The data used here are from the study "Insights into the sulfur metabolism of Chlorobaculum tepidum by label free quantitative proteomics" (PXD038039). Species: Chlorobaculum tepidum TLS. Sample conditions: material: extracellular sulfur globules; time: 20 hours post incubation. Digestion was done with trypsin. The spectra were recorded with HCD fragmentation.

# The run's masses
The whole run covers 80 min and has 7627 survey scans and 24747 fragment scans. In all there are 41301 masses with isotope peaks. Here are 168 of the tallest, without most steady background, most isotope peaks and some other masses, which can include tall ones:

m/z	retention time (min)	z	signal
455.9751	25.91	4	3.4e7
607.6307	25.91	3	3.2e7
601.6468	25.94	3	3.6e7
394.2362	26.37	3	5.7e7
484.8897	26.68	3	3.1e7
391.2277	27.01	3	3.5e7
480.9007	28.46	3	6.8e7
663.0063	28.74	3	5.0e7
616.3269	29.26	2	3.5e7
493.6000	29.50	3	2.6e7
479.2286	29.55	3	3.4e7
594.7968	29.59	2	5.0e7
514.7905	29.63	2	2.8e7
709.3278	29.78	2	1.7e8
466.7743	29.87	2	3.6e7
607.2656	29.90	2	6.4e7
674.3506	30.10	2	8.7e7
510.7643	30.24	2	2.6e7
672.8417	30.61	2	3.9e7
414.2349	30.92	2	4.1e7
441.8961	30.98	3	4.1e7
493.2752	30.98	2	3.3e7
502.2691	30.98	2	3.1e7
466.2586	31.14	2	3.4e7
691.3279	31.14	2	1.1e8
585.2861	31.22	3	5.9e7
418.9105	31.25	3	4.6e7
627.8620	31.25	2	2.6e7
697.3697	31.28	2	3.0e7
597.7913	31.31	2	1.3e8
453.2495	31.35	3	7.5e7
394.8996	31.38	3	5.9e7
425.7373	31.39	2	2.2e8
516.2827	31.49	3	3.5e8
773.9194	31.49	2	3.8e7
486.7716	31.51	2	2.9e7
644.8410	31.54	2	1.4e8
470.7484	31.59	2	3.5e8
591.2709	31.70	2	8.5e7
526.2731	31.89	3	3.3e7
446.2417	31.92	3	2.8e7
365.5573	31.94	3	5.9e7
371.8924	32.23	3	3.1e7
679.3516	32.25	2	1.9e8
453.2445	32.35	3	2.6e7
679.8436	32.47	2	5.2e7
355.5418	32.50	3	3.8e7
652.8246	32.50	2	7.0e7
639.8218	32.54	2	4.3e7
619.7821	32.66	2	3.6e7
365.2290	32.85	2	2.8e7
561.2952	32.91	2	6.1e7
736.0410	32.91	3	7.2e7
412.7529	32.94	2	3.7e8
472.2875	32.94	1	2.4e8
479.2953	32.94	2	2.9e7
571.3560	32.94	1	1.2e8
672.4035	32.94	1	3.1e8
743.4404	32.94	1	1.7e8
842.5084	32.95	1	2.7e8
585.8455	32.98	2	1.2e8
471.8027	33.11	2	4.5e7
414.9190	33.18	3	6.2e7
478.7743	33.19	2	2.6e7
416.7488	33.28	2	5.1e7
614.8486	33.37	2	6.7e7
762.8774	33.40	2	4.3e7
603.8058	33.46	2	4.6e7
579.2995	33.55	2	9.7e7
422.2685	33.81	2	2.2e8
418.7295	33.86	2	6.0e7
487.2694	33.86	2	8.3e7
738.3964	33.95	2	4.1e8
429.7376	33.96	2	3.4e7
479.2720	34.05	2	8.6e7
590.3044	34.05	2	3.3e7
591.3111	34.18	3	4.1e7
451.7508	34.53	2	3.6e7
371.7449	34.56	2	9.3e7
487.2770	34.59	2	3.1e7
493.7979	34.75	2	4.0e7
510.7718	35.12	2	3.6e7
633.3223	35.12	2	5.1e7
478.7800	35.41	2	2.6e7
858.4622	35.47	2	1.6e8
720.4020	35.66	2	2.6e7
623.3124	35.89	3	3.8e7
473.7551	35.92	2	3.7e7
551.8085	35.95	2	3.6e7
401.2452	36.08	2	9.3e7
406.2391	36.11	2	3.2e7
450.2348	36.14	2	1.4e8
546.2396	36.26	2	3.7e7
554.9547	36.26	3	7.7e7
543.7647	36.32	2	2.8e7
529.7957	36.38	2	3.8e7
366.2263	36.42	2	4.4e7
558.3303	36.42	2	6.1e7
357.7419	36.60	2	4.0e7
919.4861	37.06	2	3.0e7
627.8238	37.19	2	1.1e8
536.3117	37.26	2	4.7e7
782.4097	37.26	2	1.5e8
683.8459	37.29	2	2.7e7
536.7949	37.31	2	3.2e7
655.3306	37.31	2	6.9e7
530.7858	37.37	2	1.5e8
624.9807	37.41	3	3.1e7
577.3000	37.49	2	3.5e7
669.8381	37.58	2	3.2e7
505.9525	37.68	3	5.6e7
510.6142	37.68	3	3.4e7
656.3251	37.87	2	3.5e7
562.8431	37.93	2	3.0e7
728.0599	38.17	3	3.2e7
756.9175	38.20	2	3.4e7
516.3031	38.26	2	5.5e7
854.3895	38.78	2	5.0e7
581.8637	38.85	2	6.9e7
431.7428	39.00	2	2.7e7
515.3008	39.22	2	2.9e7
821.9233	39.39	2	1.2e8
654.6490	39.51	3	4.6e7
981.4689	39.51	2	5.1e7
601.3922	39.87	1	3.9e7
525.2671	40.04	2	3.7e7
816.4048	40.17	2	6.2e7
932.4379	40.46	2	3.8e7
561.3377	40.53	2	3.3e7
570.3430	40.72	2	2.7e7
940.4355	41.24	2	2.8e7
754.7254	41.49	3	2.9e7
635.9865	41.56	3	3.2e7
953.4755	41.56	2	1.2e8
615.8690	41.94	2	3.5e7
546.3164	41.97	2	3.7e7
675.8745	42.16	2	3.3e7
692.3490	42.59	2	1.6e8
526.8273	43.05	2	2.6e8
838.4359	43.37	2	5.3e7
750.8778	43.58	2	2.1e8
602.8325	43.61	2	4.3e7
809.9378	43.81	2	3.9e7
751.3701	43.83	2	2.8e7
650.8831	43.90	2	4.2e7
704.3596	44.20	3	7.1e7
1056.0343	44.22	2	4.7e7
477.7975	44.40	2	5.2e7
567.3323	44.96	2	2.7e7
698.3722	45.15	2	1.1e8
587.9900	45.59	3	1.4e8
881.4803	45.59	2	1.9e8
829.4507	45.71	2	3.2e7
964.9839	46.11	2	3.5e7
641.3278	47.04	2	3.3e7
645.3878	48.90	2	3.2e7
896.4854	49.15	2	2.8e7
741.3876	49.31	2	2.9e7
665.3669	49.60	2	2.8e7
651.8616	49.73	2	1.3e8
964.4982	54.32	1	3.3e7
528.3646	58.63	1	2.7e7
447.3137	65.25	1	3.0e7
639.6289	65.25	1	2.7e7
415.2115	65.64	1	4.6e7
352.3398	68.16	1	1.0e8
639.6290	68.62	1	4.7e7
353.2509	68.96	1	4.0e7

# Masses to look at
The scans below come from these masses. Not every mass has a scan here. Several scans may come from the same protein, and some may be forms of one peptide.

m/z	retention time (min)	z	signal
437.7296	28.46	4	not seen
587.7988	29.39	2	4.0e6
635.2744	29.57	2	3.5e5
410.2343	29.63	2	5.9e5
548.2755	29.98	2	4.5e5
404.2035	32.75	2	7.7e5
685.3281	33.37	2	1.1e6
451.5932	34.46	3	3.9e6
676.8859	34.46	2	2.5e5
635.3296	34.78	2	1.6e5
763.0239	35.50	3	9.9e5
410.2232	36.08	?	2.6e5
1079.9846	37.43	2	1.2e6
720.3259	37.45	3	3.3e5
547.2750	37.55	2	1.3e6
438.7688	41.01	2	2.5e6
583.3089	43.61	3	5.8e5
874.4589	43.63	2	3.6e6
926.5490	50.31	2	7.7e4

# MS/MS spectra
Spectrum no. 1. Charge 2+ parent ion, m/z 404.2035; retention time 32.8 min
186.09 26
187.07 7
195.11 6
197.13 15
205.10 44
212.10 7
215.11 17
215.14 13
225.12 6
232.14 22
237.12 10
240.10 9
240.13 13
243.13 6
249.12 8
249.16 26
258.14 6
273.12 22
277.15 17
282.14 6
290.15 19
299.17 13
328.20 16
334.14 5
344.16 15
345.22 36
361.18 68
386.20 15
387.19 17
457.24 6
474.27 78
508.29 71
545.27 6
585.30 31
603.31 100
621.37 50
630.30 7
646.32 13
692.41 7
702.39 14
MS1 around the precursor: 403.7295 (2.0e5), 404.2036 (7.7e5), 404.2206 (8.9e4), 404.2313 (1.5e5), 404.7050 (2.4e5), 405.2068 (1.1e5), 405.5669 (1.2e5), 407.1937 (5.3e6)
Annotated peaks:
* 290.15 = y2
* 361.18 = y3
* 474.27 = y4
* 603.31 = y5
* 205.10 = b2
* 334.14 = b3
* 273.12 = y2-NH3
* 344.16 = y3-NH3
* 457.24 = y4-NH3
* 585.30 = y5-H2O
* 187.07 = int. AD
* 215.14 = int. EL-CO
* 225.12 = int. EL-H2O
* 243.13 = int. EL
Sequence: GFELADR
Assignment confidence: 99%
Source protein: Translation initiation factor IF-3 (infC, Q8KAM9)
Probable co-eluting peptide: NALYLGR (2+, m/z 403.73): b2 186.09, y2 232.14, b3 299.17, y3 345.22, y4 508.29, y5 621.37, y6 692.41

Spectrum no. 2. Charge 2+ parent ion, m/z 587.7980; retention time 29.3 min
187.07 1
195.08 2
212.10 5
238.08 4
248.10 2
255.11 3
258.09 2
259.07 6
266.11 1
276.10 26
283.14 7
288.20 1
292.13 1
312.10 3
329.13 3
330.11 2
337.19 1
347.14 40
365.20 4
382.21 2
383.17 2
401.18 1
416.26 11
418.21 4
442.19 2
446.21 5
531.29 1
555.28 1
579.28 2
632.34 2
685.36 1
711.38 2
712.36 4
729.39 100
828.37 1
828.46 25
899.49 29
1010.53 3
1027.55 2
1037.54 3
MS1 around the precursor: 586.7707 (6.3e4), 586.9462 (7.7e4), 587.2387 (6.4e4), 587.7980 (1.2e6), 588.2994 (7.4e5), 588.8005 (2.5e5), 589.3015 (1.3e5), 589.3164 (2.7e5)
Annotated peaks:
* 288.20 = y2
* 416.26 = y3
* 531.29 = y4
* 632.34 = y5
* 729.39 = y6
* 365.20 = y6(2+)
* 828.46 = y7
* 899.49 = y8
* 1027.55 = y9
* 276.10 = b2
* 347.14 = b3
* 446.21 = b4
* 711.38 = y6-H2O
* 712.36 = y6-NH3
* 1010.53 = y9-NH3
* 212.10 = b2-CH4SO
* 258.09 = b2-H2O
* 259.07 = b2-NH3
* 283.14 = b3-CH4SO
* 329.13 = b3-H2O
* 330.11 = b3-NH3
* 382.21 = b4-CH4SO
* 248.10 = a2
* 418.21 = a4
* 579.28 = parent-NH3(2+)
* 442.19 = int. PTDQ
* 555.28 = int. PTDQL
Sequence: M(ox)QAVPTDQLR
Assignment confidence: 99%
Source protein: Elongation factor G (fusA-2, Q8KG26)

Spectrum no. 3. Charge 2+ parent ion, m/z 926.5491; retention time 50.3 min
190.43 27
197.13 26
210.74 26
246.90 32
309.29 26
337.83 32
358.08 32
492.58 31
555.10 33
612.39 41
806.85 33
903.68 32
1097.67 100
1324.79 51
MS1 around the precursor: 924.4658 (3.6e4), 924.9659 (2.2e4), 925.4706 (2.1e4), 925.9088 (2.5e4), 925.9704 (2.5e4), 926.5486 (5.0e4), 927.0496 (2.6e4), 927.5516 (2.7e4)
Annotated peaks:
* 612.39 = y6
* 1097.67 = y11
* 1324.79 = y13
Sequence: VVTDLNIGTTILGAPIVR
Assignment confidence: 60%
Lower-ranked matches: something unlisted, 40%
Source protein: Pantothenate synthetase (panC, Q8KBY5), if the peptide is right

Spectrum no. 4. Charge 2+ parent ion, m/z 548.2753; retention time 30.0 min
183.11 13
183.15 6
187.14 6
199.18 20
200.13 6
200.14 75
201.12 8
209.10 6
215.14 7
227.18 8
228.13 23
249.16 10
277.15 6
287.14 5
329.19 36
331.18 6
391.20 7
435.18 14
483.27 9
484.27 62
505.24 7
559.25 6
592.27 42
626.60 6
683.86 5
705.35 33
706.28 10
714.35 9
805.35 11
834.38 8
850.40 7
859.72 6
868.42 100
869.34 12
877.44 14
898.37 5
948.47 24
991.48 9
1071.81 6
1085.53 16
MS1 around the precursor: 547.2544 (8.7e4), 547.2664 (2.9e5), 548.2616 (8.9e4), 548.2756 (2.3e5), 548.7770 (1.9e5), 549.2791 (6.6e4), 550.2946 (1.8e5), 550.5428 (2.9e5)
Annotated peaks:
* 505.24 = y4
* 592.27 = y5
* 705.35 = y6
* 868.42 = y7
* 228.13 = b2
* 391.20 = b3
* 287.14 = y2-NH3
* 850.40 = y7-H2O
* 200.14 = a2
* 183.11 = int. LS-H2O
* 201.12 = int. LS
* 249.16 = int. IY-CO
* 277.15 = int. IY
Sequence: NIYLSSNER
Assignment confidence: 99%
Source protein: Pantothenate synthetase (panC, Q8KBY5)

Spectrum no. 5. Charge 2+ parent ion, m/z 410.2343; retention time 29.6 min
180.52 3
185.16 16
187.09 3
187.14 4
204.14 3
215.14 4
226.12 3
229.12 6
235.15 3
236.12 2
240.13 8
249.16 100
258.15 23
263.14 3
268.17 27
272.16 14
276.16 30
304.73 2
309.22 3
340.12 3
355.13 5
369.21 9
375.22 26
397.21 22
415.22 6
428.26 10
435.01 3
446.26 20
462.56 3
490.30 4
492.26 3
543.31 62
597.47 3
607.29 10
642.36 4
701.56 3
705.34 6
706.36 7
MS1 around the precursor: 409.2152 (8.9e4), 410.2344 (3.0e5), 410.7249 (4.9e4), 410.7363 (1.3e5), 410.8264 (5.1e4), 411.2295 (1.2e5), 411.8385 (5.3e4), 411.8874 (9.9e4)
Annotated peaks:
* 276.16 = y2
* 375.22 = y3
* 446.26 = y4
* 543.31 = y5
* 272.16 = y5(2+)
* 258.15 = y2-H2O
* 249.16 = a2
* 229.12 = int. VE
* 268.17 = int. PAV
* 397.21 = int. PAVE
Sequence: YIPAVEK
Assignment confidence: 75%
Lower-ranked matches: something unlisted, 25%
Source protein: Elongation factor G (fusA-2, Q8KG26), if the peptide is right

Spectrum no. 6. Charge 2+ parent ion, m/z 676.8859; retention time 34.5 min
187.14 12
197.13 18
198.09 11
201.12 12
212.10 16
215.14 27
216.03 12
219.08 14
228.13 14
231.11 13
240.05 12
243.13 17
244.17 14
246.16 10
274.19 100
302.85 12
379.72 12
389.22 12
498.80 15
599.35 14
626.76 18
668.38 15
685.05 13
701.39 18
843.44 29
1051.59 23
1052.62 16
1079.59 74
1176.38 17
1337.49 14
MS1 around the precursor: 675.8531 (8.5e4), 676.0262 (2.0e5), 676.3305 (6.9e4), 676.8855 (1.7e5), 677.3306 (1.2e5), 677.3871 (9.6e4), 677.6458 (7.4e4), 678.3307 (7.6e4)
Annotated peaks:
* 274.19 = y2
* 599.35 = y5
* 498.80 = y8(2+)
* 228.13 = b2
* 1079.59 = b9
* 1051.59 = a9
Sequence: INEQIRVPEVR
Assignment confidence: 90%
Source protein: Translation initiation factor IF-3 (infC, Q8KAM9)

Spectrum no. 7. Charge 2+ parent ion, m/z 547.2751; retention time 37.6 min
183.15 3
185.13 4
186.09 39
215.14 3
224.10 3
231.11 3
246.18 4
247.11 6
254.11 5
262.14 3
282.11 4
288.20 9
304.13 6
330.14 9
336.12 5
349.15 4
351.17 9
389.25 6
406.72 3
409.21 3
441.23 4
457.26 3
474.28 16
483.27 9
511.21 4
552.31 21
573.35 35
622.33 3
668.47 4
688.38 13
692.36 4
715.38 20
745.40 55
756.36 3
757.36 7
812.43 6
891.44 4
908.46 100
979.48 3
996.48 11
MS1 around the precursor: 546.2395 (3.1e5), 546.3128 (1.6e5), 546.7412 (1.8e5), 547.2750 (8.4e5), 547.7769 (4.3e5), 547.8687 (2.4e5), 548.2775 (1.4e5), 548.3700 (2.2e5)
Annotated peaks:
* 288.20 = y2
* 474.28 = y3
* 573.35 = y4
* 688.38 = y5
* 745.40 = y6
* 908.46 = y7
* 186.09 = b2
* 349.15 = b3
* 457.26 = y3-NH3
* 891.44 = y7-NH3
* 336.12 = int. YGD
Sequence: GQYGDVWIR
Assignment confidence: 99%
Source protein: Elongation factor G (fusA-2, Q8KG26)

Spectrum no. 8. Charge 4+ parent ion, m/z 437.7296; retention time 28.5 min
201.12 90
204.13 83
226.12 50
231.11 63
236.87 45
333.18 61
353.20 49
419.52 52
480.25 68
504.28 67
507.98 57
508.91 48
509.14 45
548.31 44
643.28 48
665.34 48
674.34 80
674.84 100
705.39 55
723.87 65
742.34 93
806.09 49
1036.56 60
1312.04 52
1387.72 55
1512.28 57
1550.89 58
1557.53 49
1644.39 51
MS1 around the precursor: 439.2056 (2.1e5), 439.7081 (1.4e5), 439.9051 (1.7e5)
Annotated peaks:
* 204.13 = y2
* 333.18 = y3
* 480.25 = y4
* 705.39 = y6
* 353.20 = y6(2+)
* 674.34 = y12(2+)
* 723.87 = y13(2+)
* 201.12 = b2
* 674.84 = y12(2+) isotope
Sequence: LSTVANRDGEPKFEGK
Assignment confidence: 90%
Source protein: Translation initiation factor IF-3 (infC, Q8KAM9)

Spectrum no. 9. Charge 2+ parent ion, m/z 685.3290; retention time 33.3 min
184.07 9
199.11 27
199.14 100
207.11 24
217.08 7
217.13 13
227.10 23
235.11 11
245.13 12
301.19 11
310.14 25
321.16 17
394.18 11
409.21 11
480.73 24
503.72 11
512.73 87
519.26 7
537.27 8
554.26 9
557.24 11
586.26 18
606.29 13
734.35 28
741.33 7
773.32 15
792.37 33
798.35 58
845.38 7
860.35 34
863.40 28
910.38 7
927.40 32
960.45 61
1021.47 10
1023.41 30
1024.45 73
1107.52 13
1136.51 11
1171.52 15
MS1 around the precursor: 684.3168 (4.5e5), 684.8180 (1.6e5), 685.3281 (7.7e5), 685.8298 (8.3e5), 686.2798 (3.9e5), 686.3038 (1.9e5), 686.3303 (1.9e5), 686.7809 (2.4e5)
Annotated peaks:
* 310.14 = y2
* 409.21 = y3
* 537.27 = y4
* 741.33 = y6
* 798.35 = y7
* 927.40 = y8
* 1024.45 = y9
* 512.73 = y9(2+)
* 1171.52 = y10
* 586.26 = y10(2+)
* 199.14 = b2
* 519.26 = y4-H2O
* 734.35 = y7-CH4SO
* 863.40 = y8-CH4SO
* 960.45 = y9-CH4SO
* 480.73 = y9-CH4SO(2+)
* 503.72 = y9-H2O(2+)
* 1107.52 = y10-CH4SO
* 554.26 = y10-CH4SO(2+)
* 199.11 = int. PE-CO
* 217.13 = int. FP-CO
* 227.10 = int. PE
* 245.13 = int. FP
Sequence: VVFPEGGM(ox)QVM(diox)K
Assignment confidence: 90%
Source protein: Translation initiation factor IF-3 (infC, Q8KAM9)

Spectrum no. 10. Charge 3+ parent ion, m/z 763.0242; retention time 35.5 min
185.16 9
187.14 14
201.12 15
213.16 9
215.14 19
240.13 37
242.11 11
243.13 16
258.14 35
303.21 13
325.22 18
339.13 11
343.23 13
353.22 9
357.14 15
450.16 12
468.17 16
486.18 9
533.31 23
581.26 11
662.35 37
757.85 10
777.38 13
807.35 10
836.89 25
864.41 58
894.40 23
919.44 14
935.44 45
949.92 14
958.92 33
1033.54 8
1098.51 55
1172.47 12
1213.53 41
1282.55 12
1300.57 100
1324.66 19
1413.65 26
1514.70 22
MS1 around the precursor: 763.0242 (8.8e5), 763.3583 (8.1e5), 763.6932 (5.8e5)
Annotated peaks:
* 303.21 = y2
* 533.31 = y4
* 662.35 = y5
* 777.38 = y6
* 864.41 = y7
* 935.44 = y8
* 1098.51 = y9
* 1213.53 = y10
* 1300.57 = y11
* 1413.65 = y12
* 1514.70 = y13
* 757.85 = y13(2+)
* 836.89 = y15(2+)
* 894.40 = y16(2+)
* 958.92 = y17(2+)
* 258.14 = b3
* 1282.55 = y11-H2O
* 949.92 = y17-H2O(2+)
* 240.13 = b3-H2O
* 353.22 = b4-H2O
* 187.14 = int. TL-CO
* 201.12 = int. SI
* 215.14 = int. TL
* 243.13 = int. IE
Sequence: LGSIEDGTTLSDYASDETERK
Assignment confidence: 99%
Source protein: Elongation factor G (fusA-2, Q8KG26)

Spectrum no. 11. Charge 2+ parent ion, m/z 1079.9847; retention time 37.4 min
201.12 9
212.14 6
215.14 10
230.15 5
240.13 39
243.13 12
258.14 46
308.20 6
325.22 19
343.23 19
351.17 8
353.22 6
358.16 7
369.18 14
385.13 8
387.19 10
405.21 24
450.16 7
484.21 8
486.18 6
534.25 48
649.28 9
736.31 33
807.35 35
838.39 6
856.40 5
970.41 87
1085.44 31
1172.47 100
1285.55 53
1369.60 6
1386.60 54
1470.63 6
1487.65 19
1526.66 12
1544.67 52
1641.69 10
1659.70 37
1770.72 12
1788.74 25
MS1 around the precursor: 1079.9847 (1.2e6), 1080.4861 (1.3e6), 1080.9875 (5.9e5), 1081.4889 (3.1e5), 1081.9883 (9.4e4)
Relative to scan 10, the neutral mass is about 128.10 Da lighter. The peaks in common include scan 10's b3. Shifted by that mass: scan 10's y4 to 405.21 (y3 here), y5 to 534.25 (y4 here), y6 to 649.28 (y5 here), y7 to 736.31 (y6 here), y8 to 807.35 (y7 here).
Annotated peaks:
* 405.21 = y3
* 534.25 = y4
* 649.28 = y5
* 736.31 = y6
* 807.35 = y7
* 970.41 = y8
* 1085.44 = y9
* 1172.47 = y10
* 1285.55 = y11
* 1386.60 = y12
* 1487.65 = y13
* 1544.67 = y14
* 1659.70 = y15
* 1788.74 = y16
* 258.14 = b3
* 1470.63 = y13-NH3
* 1526.66 = y14-H2O
* 1641.69 = y15-H2O
* 1770.72 = y16-H2O
* 240.13 = b3-H2O
* 353.22 = b4-H2O
* 856.40 = b9-H2O
* 230.15 = a3
* 201.12 = int. SI
* 215.14 = int. TL
* 243.13 = int. IE
* 358.16 = int. IED
* 387.19 = int. GSIE
Sequence: LGSIEDGTTLSDYASDETER
Assignment confidence: 99%
Source protein: Elongation factor G (fusA-2, Q8KG26)

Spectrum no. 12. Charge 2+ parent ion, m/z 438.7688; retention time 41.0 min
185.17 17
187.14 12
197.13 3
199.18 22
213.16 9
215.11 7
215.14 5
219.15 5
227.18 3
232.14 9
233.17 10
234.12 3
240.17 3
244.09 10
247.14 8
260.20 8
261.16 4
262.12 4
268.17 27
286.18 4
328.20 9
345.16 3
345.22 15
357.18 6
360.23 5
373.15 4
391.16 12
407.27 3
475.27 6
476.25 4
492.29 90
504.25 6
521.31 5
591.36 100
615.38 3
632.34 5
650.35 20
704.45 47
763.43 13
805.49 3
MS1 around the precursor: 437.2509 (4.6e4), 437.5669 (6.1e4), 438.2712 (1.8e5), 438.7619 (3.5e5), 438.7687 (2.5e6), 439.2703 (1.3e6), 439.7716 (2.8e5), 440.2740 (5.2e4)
Annotated peaks:
* 232.14 = y2
* 345.22 = y3
* 492.29 = y4
* 591.36 = y5
* 704.45 = y6
* 805.49 = y7
* 286.18 = b3
* 215.11 = y2-NH3
* 328.20 = y3-NH3
* 475.27 = y4-NH3
* 268.17 = b3-H2O
* 185.17 = int. IV-CO
* 187.14 = int. TI-CO
* 197.13 = int. TI-H2O
* 213.16 = int. IV
* 215.14 = int. TI
* 219.15 = int. VF-CO
* 233.17 = int. FL-CO
* 247.14 = int. VF
* 261.16 = int. FL
* 360.23 = int. IVF
Sequence: ATIVFLGR
Assignment confidence: 99%
Source protein: Translation initiation factor IF-3 (infC, Q8KAM9)

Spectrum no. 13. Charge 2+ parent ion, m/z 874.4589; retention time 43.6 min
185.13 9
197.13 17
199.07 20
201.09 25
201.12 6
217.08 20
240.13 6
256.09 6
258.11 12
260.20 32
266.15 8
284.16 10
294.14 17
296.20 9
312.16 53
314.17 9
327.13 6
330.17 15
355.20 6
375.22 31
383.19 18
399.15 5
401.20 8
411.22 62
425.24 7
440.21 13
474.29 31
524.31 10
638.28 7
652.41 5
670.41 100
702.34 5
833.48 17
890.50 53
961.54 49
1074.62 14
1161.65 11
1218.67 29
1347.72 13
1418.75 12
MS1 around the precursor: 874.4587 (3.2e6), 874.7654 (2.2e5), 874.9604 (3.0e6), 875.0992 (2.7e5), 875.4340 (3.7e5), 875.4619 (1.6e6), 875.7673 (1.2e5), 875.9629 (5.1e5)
Annotated peaks:
* 260.20 = y2
* 375.22 = y3
* 474.29 = y4
* 670.41 = y6
* 833.48 = y7
* 890.50 = y8
* 961.54 = y9
* 1074.62 = y10
* 1161.65 = y11
* 1218.67 = y12
* 1347.72 = y13
* 1418.75 = y14
* 217.08 = b2
* 330.17 = b3
* 401.20 = b4
* 652.41 = y6-H2O
* 199.07 = b2-H2O
* 312.16 = b3-H2O
* 383.19 = b4-H2O
* 185.13 = int. IA
* 197.13 = int. PV
* 201.09 = int. AE
* 201.12 = int. SI
* 258.11 = int. AEG
* 296.20 = int. PVV
* 314.17 = int. IAE
* 411.22 = int. PVVD
* 524.31 = int. PVVDL
Sequence: ESIAEGSLAGYPVVDLK
Assignment confidence: 99%
Source protein: Elongation factor G (fusA-2, Q8KG26)

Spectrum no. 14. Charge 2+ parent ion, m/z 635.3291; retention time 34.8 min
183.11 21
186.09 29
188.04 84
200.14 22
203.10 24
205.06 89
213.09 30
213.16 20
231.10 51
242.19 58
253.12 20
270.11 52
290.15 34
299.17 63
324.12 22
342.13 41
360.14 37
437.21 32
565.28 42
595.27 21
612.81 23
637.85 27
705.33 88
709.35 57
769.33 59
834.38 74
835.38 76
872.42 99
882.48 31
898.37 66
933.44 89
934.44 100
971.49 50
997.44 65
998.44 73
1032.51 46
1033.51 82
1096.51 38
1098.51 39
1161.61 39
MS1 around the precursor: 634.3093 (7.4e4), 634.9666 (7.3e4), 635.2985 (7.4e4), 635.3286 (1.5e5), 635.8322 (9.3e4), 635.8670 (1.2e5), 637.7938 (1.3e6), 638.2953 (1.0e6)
Annotated peaks:
* 709.35 = y6
* 872.42 = y7
* 971.49 = y8
* 299.17 = b3
Sequence: LGQVYTM(diox)LGQK
Assignment confidence: 40%
Lower-ranked matches: something unlisted, 60%
Source protein: Elongation factor G (fusA-2, Q8KG26), if the peptide is right

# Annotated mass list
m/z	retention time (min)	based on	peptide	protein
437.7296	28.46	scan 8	LSTVANRDGEPKFEGK	infC
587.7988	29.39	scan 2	M(ox)QAVPTDQLR	fusA-2
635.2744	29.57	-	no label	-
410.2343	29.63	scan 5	YIPAVEK (uncertain)	fusA-2, if the peptide is right
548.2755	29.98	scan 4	NIYLSSNER	panC
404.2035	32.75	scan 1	GFELADR	infC
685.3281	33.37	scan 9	VVFPEGGM(ox)QVM(diox)K	infC
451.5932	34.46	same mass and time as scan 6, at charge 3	INEQIRVPEVR	infC
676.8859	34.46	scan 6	INEQIRVPEVR	infC
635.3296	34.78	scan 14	LGQVYTM(diox)LGQK (only a guess)	fusA-2, if the peptide is right
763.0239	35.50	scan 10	LGSIEDGTTLSDYASDETERK	fusA-2
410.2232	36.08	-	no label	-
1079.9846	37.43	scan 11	LGSIEDGTTLSDYASDETER	fusA-2
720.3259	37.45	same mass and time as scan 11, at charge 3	LGSIEDGTTLSDYASDETER	fusA-2
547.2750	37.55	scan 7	GQYGDVWIR	fusA-2
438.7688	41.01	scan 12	ATIVFLGR	infC
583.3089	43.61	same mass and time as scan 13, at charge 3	ESIAEGSLAGYPVVDLK	fusA-2
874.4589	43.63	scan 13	ESIAEGSLAGYPVVDLK	fusA-2
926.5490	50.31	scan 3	VVTDLNIGTTILGAPIVR (uncertain)	panC, if the peptide is right

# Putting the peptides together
- Scans 1, 6, 8, 9 and 12: 5 peptides of Translation initiation factor IF-3 (infC, Q8KAM9). These scans cover residues 18-40, 128-135, 143-149 and 154-169 of its 213 residues.
- Scans 2, 7, 10, 11 and 13: 5 peptides of Elongation factor G (fusA-2, Q8KG26). These scans cover residues 1-10, 39-59, 502-510 and 545-561 of its 692 residues. Scans 5 and 14 may belong here too.